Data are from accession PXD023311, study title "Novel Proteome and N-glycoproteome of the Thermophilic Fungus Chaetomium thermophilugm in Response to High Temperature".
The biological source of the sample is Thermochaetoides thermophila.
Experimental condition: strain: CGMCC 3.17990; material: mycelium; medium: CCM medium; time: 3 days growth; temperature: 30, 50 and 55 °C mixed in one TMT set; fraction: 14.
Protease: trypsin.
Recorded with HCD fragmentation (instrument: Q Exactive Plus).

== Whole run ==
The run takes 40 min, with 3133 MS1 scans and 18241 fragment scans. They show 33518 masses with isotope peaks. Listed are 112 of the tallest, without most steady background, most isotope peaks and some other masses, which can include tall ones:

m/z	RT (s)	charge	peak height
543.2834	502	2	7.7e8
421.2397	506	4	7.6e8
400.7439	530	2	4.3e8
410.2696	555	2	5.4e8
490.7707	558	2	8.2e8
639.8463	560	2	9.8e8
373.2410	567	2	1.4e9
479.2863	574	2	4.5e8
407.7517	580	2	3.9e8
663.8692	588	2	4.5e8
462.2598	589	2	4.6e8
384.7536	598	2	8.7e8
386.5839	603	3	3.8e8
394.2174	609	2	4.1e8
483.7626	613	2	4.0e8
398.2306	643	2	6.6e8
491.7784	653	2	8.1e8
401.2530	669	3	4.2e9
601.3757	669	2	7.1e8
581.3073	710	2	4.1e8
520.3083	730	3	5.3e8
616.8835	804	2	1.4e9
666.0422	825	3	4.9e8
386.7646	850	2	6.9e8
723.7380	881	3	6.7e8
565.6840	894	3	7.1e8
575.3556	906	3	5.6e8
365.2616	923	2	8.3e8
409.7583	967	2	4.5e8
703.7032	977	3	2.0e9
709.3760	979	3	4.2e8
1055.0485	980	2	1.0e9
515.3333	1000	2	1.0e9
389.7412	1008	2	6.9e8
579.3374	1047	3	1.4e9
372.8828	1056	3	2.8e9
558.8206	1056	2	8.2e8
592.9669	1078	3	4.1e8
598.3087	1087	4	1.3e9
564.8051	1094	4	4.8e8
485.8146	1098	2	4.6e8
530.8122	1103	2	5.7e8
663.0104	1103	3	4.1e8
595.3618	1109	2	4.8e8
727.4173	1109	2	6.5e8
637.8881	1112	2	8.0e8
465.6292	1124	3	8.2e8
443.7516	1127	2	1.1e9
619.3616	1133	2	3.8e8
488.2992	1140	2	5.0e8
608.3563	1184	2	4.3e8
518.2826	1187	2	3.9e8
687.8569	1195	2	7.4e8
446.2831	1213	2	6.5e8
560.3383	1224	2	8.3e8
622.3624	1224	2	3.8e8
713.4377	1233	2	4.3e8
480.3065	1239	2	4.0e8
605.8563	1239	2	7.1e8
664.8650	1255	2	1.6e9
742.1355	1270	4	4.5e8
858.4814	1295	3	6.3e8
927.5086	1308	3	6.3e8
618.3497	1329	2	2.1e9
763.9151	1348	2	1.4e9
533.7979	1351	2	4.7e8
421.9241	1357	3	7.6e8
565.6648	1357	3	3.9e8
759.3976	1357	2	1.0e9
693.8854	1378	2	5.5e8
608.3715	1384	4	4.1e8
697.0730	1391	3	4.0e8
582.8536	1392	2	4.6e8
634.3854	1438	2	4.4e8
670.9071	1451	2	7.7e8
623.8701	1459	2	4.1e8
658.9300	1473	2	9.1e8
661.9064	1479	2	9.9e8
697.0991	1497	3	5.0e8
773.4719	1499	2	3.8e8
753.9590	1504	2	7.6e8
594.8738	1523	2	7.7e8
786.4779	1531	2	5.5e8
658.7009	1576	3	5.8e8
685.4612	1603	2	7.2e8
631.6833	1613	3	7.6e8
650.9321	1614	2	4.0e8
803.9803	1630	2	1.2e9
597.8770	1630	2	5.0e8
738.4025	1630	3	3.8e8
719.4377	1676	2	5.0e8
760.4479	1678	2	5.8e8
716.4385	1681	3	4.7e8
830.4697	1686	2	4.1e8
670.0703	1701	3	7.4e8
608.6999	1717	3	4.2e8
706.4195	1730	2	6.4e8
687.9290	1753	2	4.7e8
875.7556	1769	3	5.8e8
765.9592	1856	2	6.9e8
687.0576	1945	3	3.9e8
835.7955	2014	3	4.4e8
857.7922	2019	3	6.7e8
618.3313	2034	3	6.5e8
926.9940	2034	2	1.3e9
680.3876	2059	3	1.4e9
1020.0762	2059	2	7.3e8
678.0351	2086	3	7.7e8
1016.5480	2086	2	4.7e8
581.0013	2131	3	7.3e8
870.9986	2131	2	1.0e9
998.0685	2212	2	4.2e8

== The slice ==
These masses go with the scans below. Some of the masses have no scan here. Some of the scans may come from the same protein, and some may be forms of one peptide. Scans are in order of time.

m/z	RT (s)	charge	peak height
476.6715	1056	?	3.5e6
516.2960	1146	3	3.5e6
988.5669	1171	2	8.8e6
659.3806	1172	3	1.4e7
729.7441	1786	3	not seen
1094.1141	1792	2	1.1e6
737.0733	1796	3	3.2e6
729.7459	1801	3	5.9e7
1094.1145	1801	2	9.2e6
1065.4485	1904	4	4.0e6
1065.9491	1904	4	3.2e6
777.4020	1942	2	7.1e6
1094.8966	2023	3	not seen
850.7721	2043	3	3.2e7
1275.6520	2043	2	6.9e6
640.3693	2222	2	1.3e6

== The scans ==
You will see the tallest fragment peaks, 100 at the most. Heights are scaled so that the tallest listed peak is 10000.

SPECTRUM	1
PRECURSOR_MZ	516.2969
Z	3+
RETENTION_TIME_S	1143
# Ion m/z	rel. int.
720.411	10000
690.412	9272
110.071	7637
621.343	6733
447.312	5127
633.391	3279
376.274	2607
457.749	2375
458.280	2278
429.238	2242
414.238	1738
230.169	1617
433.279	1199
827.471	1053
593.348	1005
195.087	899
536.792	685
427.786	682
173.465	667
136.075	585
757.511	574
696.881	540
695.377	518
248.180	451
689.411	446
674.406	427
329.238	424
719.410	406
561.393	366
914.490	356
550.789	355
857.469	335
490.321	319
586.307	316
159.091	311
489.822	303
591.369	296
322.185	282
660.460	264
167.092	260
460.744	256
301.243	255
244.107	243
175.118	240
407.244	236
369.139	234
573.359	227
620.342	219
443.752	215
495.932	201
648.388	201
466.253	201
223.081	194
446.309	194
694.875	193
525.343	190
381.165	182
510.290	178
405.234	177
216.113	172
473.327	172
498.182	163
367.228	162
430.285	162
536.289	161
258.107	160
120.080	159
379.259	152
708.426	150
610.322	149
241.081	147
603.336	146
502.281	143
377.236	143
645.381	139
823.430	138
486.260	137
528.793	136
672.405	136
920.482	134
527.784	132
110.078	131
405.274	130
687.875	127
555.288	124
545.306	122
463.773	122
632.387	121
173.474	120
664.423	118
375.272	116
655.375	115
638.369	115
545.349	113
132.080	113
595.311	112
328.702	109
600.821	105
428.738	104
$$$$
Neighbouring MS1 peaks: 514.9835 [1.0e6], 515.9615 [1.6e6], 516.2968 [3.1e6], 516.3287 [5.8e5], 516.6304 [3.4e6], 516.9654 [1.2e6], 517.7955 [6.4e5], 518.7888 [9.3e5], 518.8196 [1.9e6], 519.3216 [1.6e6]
Match: (+229.16)-VEYVHGWAK(+229.16)
Assignment confidence: near certain, 99%
Runners-up: n/a
Protein: Glutathione reductase (CTHT_0001910, G0RZ70, Chaetomium thermophilum)
Peak labels:
mz,ion
110.07,imm. H
136.08,imm. Y
159.09,imm. W
167.09,internal HG-CO
195.09,internal HG
216.11,internal GW-CO
230.17,cleaved tag
244.11,internal GW
301.24,a1
329.24,b1
376.27,y1
381.17,internal HGW
414.24,y5++
429.24,b5++
430.29,a2
447.31,y2
457.75,b6++
458.28,b2
463.77,y6++
510.29,precursor-H2O+++
536.79,y7-NH3++
545.31,y7++
550.79,b7++
586.31,b8++
593.35,a3
600.82,y8-H2O++
603.34,b3-H2O
621.34,b3
633.39,y3
672.41,y4-H2O
690.41,y4
720.41,b4
827.47,y5
857.47,b5
914.49,b6

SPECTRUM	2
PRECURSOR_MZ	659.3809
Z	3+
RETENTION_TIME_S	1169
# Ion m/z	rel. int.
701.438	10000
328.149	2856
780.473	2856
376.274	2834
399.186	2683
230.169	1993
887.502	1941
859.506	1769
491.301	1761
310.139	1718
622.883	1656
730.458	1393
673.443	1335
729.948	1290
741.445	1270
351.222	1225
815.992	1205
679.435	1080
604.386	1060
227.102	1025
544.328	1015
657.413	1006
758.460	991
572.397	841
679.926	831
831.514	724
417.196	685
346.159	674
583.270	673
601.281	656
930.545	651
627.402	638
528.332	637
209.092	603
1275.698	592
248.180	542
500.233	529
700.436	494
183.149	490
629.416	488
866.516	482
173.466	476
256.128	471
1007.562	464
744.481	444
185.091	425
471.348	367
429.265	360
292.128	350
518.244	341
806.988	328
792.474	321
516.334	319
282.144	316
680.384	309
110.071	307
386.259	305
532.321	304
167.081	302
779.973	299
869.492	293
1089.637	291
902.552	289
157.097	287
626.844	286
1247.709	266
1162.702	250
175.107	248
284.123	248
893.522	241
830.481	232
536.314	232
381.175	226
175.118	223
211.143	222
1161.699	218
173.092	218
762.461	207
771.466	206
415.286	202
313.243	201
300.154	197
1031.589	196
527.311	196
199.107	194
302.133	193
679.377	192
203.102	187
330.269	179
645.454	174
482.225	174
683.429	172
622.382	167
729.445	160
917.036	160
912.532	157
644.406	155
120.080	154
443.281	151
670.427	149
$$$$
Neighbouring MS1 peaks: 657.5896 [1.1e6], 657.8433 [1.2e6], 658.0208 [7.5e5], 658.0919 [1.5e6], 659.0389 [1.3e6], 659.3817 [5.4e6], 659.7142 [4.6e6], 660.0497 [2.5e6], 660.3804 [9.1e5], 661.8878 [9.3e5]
Match: (+42.01)-TTTATTLK(+229.16)GEPLDK(+229.16)
Assignment confidence: near certain, 99%
Runners-up: n/a
Protein: glycine--tRNA ligase (CTHT_0023340, G0S4S3, Chaetomium thermophilum)
Peak labels:
mz,ion
173.09,internal TA
175.11,internal TT-CO
183.15,internal PL-CO
185.09,internal TT-H2O
203.10,internal TT
211.14,internal PL
227.10,b2-H2O
230.17,cleaved tag
284.12,internal GEP
328.15,b3-H2O
346.16,b3
351.22,y4++
376.27,y1
399.19,b4-H2O
415.29,internal K(+229.16)G
417.20,b4
471.35,internal LK(+229.16)
491.30,y2
500.23,b5-H2O
518.24,b5
536.31,b8-H2O++
544.33,y11+++
572.40,internal TLK(+229.16)
601.28,b6-H2O
604.39,y3
622.88,y7++
629.42,internal TLK(+229.16)G
657.41,internal LK(+229.16)GE
673.44,internal TTLK(+229.16)
683.43,y4-H2O
701.44,y4
729.95,y9++
771.47,y10-H2O++
780.47,y10++
806.99,y11-H2O++
815.99,y11++
830.48,y5
866.52,y12++
869.49,y6-H2O
887.50,y6
917.04,y13++
1089.64,b8
1247.71,a10
1275.70,b10

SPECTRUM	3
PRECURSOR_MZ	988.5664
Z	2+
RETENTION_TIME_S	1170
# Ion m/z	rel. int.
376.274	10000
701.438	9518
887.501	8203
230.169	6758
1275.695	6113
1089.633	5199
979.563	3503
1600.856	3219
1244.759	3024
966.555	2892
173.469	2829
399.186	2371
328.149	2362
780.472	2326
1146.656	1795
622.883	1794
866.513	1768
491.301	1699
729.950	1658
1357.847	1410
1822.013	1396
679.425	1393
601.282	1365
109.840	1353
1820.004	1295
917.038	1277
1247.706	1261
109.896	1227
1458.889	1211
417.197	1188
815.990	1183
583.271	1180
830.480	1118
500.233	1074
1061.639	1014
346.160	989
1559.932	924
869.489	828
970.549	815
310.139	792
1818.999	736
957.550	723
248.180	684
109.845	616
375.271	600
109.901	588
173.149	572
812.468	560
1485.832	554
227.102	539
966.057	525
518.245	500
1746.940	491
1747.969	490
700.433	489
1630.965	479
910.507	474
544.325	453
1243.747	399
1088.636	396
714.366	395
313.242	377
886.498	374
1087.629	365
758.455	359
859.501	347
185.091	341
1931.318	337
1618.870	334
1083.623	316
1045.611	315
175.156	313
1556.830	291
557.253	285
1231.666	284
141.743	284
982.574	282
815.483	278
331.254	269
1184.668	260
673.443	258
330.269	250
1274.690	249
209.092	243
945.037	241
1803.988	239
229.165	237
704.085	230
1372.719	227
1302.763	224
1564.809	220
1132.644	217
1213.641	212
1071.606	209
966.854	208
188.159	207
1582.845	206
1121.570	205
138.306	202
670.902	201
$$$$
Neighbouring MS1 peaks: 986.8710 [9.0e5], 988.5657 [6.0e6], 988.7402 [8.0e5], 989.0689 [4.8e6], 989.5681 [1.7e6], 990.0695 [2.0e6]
The same neutral mass as scan 2, at another charge and at about the same time. Recurring here: that scan's y5, y6, y7++, y9++, y10++, y11++, y12++ and y13++.
Match: (+42.01)-TTTATTLK(+229.16)GEPLDK(+229.16)
Assignment confidence: near certain, 99%
Runners-up: n/a
Protein: glycine--tRNA ligase (CTHT_0023340, G0S4S3, Chaetomium thermophilum)
Peak labels:
mz,ion
227.10,b2-H2O
230.17,cleaved tag
328.15,b3-H2O
346.16,b3
376.27,y1
399.19,b4-H2O
417.20,b4
491.30,y2
500.23,b5-H2O
518.25,b5
544.33,internal K(+229.16)GE
601.28,b6-H2O
622.88,y7++
673.44,internal TTLK(+229.16)
679.43,y8++
701.44,y4
714.37,b7-H2O
729.95,y9++
780.47,y10++
812.47,y5-H2O
815.99,y11++
830.48,y5
866.51,y12++
869.49,y6-H2O
887.50,y6
917.04,y13++
979.56,precursor-H2O++
1061.64,a8
1089.63,b8
1146.66,b9
1244.76,y7
1247.71,a10
1275.70,b10
1357.85,y8
1458.89,y9
1485.83,b12
1559.93,y10
1582.85,b13-H2O
1600.86,b13
1630.97,y11

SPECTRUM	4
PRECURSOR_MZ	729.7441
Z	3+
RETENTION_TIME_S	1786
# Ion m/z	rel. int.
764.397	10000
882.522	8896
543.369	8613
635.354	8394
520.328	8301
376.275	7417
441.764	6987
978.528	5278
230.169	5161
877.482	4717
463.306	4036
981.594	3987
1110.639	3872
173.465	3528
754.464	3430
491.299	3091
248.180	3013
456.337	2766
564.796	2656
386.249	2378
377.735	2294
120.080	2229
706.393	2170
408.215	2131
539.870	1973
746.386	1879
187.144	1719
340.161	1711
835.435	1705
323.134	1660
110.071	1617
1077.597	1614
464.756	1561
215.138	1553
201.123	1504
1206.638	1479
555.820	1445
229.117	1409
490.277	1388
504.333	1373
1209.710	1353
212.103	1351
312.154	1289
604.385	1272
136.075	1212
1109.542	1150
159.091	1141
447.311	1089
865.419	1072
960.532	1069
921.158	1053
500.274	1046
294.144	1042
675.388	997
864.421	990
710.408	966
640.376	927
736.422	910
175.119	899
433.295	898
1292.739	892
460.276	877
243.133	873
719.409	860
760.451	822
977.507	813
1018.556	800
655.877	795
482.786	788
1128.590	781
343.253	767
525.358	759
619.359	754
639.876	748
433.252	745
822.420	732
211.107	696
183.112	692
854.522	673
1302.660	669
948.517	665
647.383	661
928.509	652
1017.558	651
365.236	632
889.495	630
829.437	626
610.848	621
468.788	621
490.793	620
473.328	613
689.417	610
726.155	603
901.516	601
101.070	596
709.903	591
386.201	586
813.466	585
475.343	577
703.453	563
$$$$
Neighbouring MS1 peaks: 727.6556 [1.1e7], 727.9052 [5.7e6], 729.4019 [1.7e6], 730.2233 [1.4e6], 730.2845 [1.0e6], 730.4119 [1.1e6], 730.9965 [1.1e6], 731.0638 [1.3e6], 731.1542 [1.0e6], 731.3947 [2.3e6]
Match: (+229.16)-LISPNQVEVTLEDGSK(+229.16)
Assignment confidence: near certain, 99%
Runners-up: n/a
Protein: Glutathione reductase (CTHT_0001910, G0RZ70, Chaetomium thermophilum)
Peak labels:
mz,ion
101.07,imm. Q
183.11,internal IS-H2O
187.14,internal TL-CO
201.12,internal IS
211.11,internal VE-H2O
212.10,internal PN
215.14,internal TL
229.12,internal VE
230.17,cleaved tag
243.13,internal LE
340.16,internal PNQ
343.25,b1
376.28,y1
456.34,b2
463.31,y2
520.33,y3
525.36,b3-H2O
543.37,b3
635.35,y4
746.39,y5-H2O
754.46,b5
764.40,y5
854.52,a6
877.48,y6
882.52,b6
978.53,y7
981.59,b7
1077.60,y8
1110.64,b8
1206.64,y9
1209.71,b9
1292.74,b10-H2O

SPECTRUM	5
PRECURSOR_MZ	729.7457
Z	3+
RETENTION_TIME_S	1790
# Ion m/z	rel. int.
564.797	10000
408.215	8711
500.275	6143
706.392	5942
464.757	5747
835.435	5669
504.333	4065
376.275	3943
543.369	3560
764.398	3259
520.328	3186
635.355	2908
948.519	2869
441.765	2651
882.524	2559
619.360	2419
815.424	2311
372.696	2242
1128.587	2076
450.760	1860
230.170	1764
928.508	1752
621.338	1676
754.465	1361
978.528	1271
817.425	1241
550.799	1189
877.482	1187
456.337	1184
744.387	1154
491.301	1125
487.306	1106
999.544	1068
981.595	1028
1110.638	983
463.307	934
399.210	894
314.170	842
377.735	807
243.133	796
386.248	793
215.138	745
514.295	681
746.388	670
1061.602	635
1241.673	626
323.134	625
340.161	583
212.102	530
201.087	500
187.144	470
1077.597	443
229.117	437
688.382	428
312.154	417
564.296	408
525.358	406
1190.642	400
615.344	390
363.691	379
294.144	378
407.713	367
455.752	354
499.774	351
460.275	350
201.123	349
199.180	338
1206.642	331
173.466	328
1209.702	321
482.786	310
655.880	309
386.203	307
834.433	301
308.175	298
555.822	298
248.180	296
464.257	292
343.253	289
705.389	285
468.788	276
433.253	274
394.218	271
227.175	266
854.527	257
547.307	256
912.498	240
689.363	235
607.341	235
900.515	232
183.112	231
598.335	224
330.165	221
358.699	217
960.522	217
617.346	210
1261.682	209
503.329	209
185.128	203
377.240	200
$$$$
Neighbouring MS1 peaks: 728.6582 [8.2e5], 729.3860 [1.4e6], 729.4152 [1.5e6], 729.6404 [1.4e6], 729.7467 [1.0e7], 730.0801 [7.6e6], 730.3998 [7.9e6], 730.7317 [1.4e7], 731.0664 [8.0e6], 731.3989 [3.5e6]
Same precursor as scan 4 and at about the same time. Shared peaks include that scan's y2, y3, y4, y5, y6, y7, y8 and y9.
Match: (+229.16)-LISPNQVEVTLEDGSK(+229.16)
Assignment confidence: near certain, 99%
Runners-up: n/a
Protein: Glutathione reductase (CTHT_0001910, G0RZ70, Chaetomium thermophilum)
Peak labels:
mz,ion
230.17,cleaved tag
312.15,internal EVT-H2O
330.17,internal EVT
340.16,internal PNQ
343.25,b1
376.28,y1
456.34,b2
463.31,y2
520.33,y3
525.36,b3-H2O
543.37,b3
617.35,y4-H2O
635.36,y4
746.39,y5-H2O
754.47,b5
764.40,y5
854.53,a6
877.48,y6
882.52,b6
960.52,y7-H2O
978.53,y7
981.60,b7
1077.60,y8
1110.64,b8
1206.64,y9
1209.70,b9

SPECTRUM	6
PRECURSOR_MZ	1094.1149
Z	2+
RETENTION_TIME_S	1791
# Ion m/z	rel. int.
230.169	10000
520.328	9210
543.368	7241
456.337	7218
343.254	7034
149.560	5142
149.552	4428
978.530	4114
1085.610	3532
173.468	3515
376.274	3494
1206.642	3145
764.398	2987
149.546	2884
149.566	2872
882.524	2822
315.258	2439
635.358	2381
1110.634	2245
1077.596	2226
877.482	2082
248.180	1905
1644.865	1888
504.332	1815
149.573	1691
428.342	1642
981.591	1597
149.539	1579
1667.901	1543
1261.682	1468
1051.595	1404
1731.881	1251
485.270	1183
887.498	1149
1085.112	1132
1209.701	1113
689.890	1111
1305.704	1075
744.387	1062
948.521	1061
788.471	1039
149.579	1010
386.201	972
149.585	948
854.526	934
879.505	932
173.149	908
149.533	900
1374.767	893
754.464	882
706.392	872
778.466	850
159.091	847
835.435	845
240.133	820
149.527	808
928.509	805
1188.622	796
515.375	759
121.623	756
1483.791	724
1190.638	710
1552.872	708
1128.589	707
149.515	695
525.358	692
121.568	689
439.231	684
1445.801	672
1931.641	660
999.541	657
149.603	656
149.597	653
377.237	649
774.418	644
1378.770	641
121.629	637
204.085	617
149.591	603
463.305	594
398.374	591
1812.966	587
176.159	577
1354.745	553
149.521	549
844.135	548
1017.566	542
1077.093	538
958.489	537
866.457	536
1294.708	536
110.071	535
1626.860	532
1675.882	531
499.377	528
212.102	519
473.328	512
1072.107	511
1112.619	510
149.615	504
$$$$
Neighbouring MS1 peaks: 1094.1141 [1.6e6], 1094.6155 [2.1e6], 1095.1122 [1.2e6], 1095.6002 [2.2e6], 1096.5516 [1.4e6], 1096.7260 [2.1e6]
Same neutral mass as scan 5, at another charge and at about the same time. The peaks in common include that scan's y2, y3, y4, y5, y6, y7, y8 and y9.
Match: (+229.16)-LISPNQVEVTLEDGSK(+229.16)
Assignment confidence: near certain, 99%
Runners-up: n/a
Protein: Glutathione reductase (CTHT_0001910, G0RZ70, Chaetomium thermophilum)
Peak labels:
mz,ion
212.10,internal PN
230.17,cleaved tag
315.26,a1
343.25,b1
376.27,y1
428.34,a2
439.23,internal PNQV
456.34,b2
463.31,y2
515.38,a3
520.33,y3
525.36,b3-H2O
543.37,b3
635.36,y4
754.46,b5
764.40,y5
854.53,a6
866.46,y14++
877.48,y6
882.52,b6
978.53,y7
981.59,b7
1077.60,y8
1085.11,precursor-H2O++
1085.61,precursor-NH3++
1110.63,b8
1188.62,y9-H2O
1206.64,y9
1209.70,b9
1305.70,y10
1552.87,b12
1626.86,y13-H2O
1644.87,y13
1667.90,b13
1731.88,y14

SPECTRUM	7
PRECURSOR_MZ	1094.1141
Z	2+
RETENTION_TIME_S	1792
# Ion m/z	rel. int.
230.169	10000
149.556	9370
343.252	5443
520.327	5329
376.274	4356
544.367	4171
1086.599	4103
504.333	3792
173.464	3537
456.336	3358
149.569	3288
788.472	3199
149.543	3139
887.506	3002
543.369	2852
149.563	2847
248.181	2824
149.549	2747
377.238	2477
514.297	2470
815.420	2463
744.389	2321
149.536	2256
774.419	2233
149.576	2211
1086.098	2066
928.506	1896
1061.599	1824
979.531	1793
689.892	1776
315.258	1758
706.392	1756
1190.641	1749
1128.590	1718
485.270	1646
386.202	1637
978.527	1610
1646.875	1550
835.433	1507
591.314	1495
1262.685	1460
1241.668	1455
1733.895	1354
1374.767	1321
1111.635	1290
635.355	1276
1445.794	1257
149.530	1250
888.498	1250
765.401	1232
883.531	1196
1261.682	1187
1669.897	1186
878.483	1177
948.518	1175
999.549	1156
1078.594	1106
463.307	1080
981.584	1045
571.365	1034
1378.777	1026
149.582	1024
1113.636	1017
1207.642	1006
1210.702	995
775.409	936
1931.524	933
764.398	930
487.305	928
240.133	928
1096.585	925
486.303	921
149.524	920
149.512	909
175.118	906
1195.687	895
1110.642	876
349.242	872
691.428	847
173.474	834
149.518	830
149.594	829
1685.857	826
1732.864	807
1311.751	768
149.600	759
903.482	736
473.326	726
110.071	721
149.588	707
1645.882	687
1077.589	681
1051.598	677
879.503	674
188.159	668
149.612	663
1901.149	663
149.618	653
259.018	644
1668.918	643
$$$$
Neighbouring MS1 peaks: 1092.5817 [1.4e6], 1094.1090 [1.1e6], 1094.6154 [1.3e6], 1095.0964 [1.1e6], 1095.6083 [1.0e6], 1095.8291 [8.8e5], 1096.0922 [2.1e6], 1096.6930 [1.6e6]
Same precursor as scan 6 and at about the same time. Shared peaks include that scan's b8, y1, y2, y3, y4, y5, y7 and y8.
Match: (+229.16)-LISPNQVEVTLEDGSK(+229.16)
Assignment confidence: near certain, 99%
Runners-up: n/a
Protein: Glutathione reductase (CTHT_0001910, G0RZ70, Chaetomium thermophilum)
Peak labels:
mz,ion
230.17,cleaved tag
315.26,a1
343.25,b1
376.27,y1
456.34,b2
463.31,y2
520.33,y3
543.37,b3
635.36,y4
764.40,y5
765.40,y12-H2O++
978.53,y7
979.53,y7 isotope
981.58,b7
1077.59,y8
1110.64,b8

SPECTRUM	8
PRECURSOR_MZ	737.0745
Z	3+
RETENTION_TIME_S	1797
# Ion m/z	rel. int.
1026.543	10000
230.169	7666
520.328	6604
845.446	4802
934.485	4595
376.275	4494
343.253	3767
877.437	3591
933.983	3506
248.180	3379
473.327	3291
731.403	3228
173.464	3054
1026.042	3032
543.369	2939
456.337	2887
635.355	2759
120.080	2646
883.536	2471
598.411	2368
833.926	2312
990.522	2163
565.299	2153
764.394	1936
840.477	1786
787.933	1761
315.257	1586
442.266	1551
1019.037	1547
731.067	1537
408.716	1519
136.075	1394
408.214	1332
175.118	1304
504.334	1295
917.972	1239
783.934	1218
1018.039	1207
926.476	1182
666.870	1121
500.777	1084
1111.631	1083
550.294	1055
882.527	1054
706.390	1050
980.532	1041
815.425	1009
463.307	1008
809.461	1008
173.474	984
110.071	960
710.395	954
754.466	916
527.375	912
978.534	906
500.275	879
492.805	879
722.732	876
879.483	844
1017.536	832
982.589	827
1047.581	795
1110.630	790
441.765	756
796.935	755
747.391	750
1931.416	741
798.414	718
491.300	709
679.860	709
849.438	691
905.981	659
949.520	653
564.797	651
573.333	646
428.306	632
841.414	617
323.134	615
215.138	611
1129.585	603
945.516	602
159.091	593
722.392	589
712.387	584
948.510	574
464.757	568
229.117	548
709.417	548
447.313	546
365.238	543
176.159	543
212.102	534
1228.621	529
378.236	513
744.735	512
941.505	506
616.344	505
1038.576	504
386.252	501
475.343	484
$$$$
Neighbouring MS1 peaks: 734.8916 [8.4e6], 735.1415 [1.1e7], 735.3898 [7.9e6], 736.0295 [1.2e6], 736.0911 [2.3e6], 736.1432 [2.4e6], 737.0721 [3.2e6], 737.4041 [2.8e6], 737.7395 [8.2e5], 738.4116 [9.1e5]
Match: unidentified

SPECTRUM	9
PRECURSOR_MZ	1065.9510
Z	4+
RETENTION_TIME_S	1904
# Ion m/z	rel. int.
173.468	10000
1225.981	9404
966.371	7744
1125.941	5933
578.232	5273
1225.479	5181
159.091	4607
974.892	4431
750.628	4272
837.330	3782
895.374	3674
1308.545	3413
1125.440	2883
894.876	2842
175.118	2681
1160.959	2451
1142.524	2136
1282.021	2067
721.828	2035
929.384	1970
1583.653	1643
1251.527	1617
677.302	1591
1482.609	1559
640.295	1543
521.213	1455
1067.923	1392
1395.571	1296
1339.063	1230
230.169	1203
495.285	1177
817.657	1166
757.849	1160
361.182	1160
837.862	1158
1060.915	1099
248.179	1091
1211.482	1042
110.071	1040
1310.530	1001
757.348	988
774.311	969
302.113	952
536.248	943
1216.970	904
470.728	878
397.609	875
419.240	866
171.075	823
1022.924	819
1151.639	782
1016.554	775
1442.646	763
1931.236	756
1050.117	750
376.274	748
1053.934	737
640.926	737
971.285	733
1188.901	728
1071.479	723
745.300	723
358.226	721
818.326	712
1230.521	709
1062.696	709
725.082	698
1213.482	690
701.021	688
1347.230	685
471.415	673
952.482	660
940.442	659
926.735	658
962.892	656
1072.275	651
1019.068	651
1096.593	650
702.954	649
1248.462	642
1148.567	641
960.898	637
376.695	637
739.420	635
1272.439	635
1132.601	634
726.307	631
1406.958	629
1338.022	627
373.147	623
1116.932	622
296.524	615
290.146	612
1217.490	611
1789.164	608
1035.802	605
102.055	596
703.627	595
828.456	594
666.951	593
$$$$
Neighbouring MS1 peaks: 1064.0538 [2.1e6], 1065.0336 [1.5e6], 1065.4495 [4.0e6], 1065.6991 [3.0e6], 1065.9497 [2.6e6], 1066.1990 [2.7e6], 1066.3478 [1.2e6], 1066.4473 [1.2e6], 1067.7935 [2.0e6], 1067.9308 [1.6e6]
Match: (+229.16)-QHMANEMAHYAC(+57.02)DC(+57.02)WDAELLTSSGWVEC(+57.02)VGC(+57.02)ADR picked at isotope +2
Assignment confidence: near certain, 99%
Runners-up: n/a
Protein: glycine--tRNA ligase (CTHT_0023340, G0S4S3, Chaetomium thermophilum)
Peak labels:
mz,ion
102.06,imm. E
110.07,imm. H
159.09,imm. W
175.12,y1
230.17,cleaved tag
290.15,y2
302.11,internal WD
358.23,b1
361.18,y3
373.15,internal WDA
470.73,b6++
495.29,b2
521.21,y4
536.25,b7++
578.23,y5
640.30,b9++
677.30,y6
721.83,b10++
750.63,b16+++
757.35,b11++
757.85,b11++ isotope
774.31,b17+++
837.33,y7
894.88,b13++
895.37,b13++ isotope
940.44,b6
966.37,y8
974.89,b14++
1067.92,b15++
1071.48,b7
1116.93,b16-NH3++
1125.44,b16++
1125.94,b16++ isotope
1142.52,b8
1160.96,b17++
1216.97,b18-NH3++
1225.48,b18++
1225.98,b18++ isotope
1251.53,y10
1282.02,b19++
1308.55,y11
1395.57,y12
1442.65,b10
1482.61,y13
1583.65,y14

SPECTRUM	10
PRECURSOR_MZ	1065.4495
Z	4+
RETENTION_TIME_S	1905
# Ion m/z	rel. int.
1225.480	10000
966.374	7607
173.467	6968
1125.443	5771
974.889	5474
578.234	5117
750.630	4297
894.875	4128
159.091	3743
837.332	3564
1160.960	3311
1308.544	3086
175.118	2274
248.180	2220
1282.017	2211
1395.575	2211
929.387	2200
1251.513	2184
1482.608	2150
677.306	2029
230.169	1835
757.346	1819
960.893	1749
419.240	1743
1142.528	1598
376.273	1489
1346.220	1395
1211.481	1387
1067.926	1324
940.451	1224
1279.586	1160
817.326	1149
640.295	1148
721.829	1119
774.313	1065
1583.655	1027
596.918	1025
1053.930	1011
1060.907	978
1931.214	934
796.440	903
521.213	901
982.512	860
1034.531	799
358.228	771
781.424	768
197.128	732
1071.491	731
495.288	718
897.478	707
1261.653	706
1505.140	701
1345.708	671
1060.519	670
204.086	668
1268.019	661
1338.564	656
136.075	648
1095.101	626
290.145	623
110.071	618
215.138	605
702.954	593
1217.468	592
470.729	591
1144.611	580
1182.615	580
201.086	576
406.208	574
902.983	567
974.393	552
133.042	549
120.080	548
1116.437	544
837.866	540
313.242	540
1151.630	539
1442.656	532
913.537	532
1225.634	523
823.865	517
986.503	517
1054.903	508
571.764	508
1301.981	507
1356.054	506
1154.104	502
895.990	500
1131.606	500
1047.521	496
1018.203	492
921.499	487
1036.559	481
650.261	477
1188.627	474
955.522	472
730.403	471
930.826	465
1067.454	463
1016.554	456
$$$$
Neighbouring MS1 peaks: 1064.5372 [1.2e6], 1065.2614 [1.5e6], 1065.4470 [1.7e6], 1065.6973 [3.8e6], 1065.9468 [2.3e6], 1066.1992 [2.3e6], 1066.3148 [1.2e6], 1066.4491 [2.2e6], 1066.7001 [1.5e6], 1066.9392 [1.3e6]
Match: (+229.16)-QHMANEMAHYAC(+57.02)DC(+57.02)WDAELLTSSGWVEC(+57.02)VGC(+57.02)ADR
Assignment confidence: near certain, 99%
Runners-up: n/a
Protein: glycine--tRNA ligase (CTHT_0023340, G0S4S3, Chaetomium thermophilum)
Peak labels:
mz,ion
110.07,imm. H
133.04,imm. C(cam)
136.08,imm. Y
159.09,imm. W
175.12,y1
197.13,internal LT-H2O
201.09,internal AE
215.14,internal LT
230.17,cleaved tag
290.15,y2
358.23,b1
406.21,b5++
470.73,b6++
495.29,b2
521.21,y4
571.76,b8++
578.23,y5
596.92,b13+++
640.30,b9++
650.26,b14+++
677.31,y6
721.83,b10++
750.63,b16+++
757.35,b11++
774.31,b17+++
817.33,b18+++
837.33,y7
894.88,b13++
940.45,b6
966.37,y8
974.89,b14++
1067.93,b15++
1071.49,b7
1116.44,b16-H2O++
1125.44,b16++
1142.53,b8
1160.96,b17++
1225.48,b18++
1251.51,y10
1279.59,b9
1282.02,b19++
1308.54,y11
1338.56,b20++
1395.58,y12
1442.66,b10
1482.61,y13
1583.66,y14

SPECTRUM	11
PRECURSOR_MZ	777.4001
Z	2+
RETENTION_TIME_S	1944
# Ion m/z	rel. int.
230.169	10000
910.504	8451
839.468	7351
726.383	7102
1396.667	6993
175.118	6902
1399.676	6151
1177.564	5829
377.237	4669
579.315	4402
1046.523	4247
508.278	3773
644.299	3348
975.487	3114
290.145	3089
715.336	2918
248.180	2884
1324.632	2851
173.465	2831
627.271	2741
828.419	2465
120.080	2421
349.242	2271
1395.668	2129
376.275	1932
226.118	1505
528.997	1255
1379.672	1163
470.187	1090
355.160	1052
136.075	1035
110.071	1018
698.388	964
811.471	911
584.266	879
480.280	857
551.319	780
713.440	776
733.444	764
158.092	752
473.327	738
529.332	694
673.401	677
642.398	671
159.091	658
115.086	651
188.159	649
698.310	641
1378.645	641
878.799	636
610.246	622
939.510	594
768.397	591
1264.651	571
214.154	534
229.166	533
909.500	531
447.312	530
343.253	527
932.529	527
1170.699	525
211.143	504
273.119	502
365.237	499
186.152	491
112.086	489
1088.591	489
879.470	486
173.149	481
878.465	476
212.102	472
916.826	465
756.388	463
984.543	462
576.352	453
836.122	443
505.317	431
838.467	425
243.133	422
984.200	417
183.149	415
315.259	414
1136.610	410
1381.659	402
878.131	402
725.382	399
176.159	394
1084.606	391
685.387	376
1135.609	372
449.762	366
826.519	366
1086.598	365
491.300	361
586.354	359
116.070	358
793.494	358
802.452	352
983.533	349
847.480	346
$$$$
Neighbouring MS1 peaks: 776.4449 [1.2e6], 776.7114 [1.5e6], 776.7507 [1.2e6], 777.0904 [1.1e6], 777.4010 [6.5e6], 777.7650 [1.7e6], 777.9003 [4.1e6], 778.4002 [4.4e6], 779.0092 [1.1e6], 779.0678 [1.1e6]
Match: (+229.16)-FMAFLAPQEDR
Assignment confidence: near certain, 99%
Runners-up: n/a
Protein: Uncharacterized protein (CTHT_0033390, G0S5R9, Chaetomium thermophilum)
Peak labels:
mz,ion
112.09,imm. R-NH3
120.08,imm. F
158.09,y1-NH3
175.12,y1
226.12,internal PQ
230.17,cleaved tag
273.12,y2-NH3
290.15,y2
349.24,a1
355.16,internal PQE
377.24,b1
470.19,internal PQED
480.28,a2
508.28,b2
551.32,a3
579.32,b3
627.27,y5-NH3
644.30,y5
698.31,y6-NH3
698.39,a4
715.34,y6
726.38,b4
768.40,precursor-H2O++
811.47,a5
828.42,y7
839.47,b5
910.50,b6
975.49,y8
1046.52,y9
1135.61,b8
1136.61,b8 isotope
1177.56,y10
1264.65,b9
1379.67,b10

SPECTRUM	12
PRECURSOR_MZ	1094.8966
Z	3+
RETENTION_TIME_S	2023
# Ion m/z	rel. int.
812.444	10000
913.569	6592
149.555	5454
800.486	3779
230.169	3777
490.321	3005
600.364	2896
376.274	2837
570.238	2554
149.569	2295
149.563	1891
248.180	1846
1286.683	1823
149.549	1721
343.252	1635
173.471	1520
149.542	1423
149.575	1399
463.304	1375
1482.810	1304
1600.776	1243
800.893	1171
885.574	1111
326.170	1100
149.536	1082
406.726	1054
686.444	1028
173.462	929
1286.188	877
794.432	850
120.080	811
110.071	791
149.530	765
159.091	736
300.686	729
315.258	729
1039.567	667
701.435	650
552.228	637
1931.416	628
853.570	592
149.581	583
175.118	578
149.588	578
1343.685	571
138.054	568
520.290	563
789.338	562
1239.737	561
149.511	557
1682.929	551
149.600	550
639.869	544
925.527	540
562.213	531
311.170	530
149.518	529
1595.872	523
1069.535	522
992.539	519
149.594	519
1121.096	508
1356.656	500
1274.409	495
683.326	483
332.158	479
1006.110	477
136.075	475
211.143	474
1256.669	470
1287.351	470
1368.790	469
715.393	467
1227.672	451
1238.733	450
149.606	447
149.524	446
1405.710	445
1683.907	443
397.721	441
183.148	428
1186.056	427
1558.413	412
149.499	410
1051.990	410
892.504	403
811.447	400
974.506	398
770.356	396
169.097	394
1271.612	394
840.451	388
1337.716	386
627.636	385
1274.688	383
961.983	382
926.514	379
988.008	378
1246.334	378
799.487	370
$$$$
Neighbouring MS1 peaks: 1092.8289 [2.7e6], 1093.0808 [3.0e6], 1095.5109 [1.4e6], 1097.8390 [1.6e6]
Match: (+229.16)-LFPVNLPLDEDISPFSDDNIPDHSK(+229.16)
Assignment confidence: near certain, 99%
Runners-up: n/a
Protein: Folliculin-interacting protein N-terminal domain-containing protein (CTHT_0033520, G0S5T2, Chaetomium thermophilum)
Peak labels:
mz,ion
110.07,imm. H
120.08,imm. F
183.15,internal LP-CO
211.14,internal LP
230.17,cleaved tag
300.69,y3++
311.17,internal PVN
315.26,a1
326.17,internal PLD
332.16,internal SPF
343.25,b1
376.27,y1
397.72,y5-H2O++
406.73,y5++
463.30,y2
490.32,b2
520.29,y7++
562.21,internal PFSDD
570.24,internal PLDED
600.36,y3
683.33,internal PLDEDI
686.44,b4
715.39,y4
794.43,y5-H2O
800.49,b5
800.89,y12++
812.44,y5
885.57,a6
913.57,b6
925.53,y6
1039.57,y7
1238.73,b9
1239.74,b9 isotope
1356.66,y10
1482.81,b11
1595.87,b12
1600.78,y12
1682.93,b13

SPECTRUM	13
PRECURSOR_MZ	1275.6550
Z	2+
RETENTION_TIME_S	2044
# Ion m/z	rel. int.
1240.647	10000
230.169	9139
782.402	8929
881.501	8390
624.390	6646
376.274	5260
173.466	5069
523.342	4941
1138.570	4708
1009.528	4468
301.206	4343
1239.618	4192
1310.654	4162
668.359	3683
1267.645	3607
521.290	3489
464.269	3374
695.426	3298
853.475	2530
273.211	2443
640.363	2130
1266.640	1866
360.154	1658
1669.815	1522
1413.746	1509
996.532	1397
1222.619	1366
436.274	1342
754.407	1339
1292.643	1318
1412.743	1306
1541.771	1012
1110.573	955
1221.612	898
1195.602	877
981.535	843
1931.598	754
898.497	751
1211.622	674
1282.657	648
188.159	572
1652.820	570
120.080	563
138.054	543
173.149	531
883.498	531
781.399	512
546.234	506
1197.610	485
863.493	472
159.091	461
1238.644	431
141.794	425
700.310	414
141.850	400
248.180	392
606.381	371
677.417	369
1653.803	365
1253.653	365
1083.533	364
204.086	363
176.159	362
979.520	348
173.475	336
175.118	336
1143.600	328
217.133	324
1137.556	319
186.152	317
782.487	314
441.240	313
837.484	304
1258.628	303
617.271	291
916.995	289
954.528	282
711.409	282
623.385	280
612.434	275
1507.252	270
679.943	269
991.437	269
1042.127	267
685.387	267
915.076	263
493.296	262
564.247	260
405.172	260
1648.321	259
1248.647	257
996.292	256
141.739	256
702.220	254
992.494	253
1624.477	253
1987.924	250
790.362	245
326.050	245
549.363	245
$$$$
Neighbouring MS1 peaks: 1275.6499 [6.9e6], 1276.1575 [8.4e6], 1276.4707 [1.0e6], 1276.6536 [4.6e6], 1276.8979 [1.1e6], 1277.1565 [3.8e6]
Match: (+229.16)-AYGFNVQETAPFDWATFK(+229.16)
Assignment confidence: near certain, 99%
Runners-up: n/a
Protein: Glutathione reductase (CTHT_0001910, G0RZ70, Chaetomium thermophilum)
Peak labels:
mz,ion
120.08,imm. F
159.09,imm. W
230.17,cleaved tag
273.21,a1
301.21,b1
360.15,internal PFD
376.27,y1
436.27,a2
464.27,b2
493.30,a3
521.29,b3
523.34,y2
546.23,internal PFDW
606.38,y3-H2O
617.27,internal PFDWA
624.39,y3
640.36,a4
668.36,b4
677.42,y4-H2O
695.43,y4
754.41,a5
782.40,b5
863.49,y5-H2O
881.50,y5
981.54,a7
992.49,b7-NH3
996.53,y6
1009.53,b7
1110.57,a8
1138.57,b8
1143.60,y7
1211.62,a9
1221.61,b9-H2O
1239.62,b9
1240.65,y8
1266.64,precursor-H2O++
1282.66,a10
1292.64,b10-H2O
1310.65,b10
1412.74,y10
1413.75,y10 isotope
1541.77,y11
1652.82,y12-NH3
1669.82,b13

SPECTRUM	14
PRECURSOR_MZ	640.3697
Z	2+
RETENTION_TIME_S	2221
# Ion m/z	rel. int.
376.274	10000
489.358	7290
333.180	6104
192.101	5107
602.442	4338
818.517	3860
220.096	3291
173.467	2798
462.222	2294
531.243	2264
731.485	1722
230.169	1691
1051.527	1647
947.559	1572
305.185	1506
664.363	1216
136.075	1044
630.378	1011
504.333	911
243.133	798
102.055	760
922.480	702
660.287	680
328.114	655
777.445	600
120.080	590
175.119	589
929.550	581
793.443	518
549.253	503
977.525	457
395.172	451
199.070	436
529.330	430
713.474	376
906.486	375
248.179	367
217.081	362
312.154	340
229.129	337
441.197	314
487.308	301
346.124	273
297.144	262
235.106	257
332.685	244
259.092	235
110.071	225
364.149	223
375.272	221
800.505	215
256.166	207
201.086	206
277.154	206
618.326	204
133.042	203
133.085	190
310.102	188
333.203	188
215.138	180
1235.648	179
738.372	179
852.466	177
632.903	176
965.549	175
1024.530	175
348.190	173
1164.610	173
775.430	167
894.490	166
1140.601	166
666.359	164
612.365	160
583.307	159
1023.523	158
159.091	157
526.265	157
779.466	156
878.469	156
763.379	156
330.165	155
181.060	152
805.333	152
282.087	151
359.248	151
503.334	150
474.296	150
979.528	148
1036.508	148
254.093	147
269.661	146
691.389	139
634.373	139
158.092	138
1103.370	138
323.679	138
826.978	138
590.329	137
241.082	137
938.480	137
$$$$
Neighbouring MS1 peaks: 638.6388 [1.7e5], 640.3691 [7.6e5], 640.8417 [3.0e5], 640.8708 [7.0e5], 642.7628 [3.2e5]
Match: not identified

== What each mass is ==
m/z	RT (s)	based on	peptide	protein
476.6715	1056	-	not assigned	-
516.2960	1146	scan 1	(+229.16)-VEYVHGWAK(+229.16)	Glutathione reductase (G0RZ70)
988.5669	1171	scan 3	(+42.01)-TTTATTLK(+229.16)GEPLDK(+229.16)	glycine--tRNA ligase (G0S4S3)
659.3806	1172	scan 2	(+42.01)-TTTATTLK(+229.16)GEPLDK(+229.16)	glycine--tRNA ligase (G0S4S3)
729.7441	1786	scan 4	(+229.16)-LISPNQVEVTLEDGSK(+229.16)	Glutathione reductase (G0RZ70)
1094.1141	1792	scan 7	(+229.16)-LISPNQVEVTLEDGSK(+229.16)	Glutathione reductase (G0RZ70)
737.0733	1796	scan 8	not assigned	-
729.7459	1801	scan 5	(+229.16)-LISPNQVEVTLEDGSK(+229.16)	Glutathione reductase (G0RZ70)
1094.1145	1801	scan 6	(+229.16)-LISPNQVEVTLEDGSK(+229.16)	Glutathione reductase (G0RZ70)
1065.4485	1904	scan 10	(+229.16)-QHMANEMAHYAC(+57.02)DC(+57.02)WDAELLTSSGWVEC(+57.02)VGC(+57.02)ADR	glycine--tRNA ligase (G0S4S3)
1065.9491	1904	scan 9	(+229.16)-QHMANEMAHYAC(+57.02)DC(+57.02)WDAELLTSSGWVEC(+57.02)VGC(+57.02)ADR picked at isotope +2	glycine--tRNA ligase (G0S4S3)
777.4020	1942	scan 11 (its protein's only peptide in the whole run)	(+229.16)-FMAFLAPQEDR	Uncharacterized protein (G0S5R9) (rests on one peptide)
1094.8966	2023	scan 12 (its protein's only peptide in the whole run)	(+229.16)-LFPVNLPLDEDISPFSDDNIPDHSK(+229.16)	Folliculin-interacting protein N-terminal domain-containing protein (G0S5T2) (rests on one peptide)
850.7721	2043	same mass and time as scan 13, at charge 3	(+229.16)-AYGFNVQETAPFDWATFK(+229.16)	Glutathione reductase (G0RZ70)
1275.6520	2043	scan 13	(+229.16)-AYGFNVQETAPFDWATFK(+229.16)	Glutathione reductase (G0RZ70)
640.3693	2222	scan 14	not assigned	-

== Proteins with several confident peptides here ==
- Scans 1, 4, 5, 6, 7 and 13: 3 peptides of Glutathione reductase (CTHT_0001910, G0RZ70, Chaetomium thermophilum). These scans cover residues 72-89 and 112-136 of its 469 residues.
- Scans 2, 3, 9 and 10: 2 peptides of glycine--tRNA ligase (CTHT_0023340, G0S4S3, Chaetomium thermophilum). These scans cover residues 2-15 and 355-388 of its 664 residues.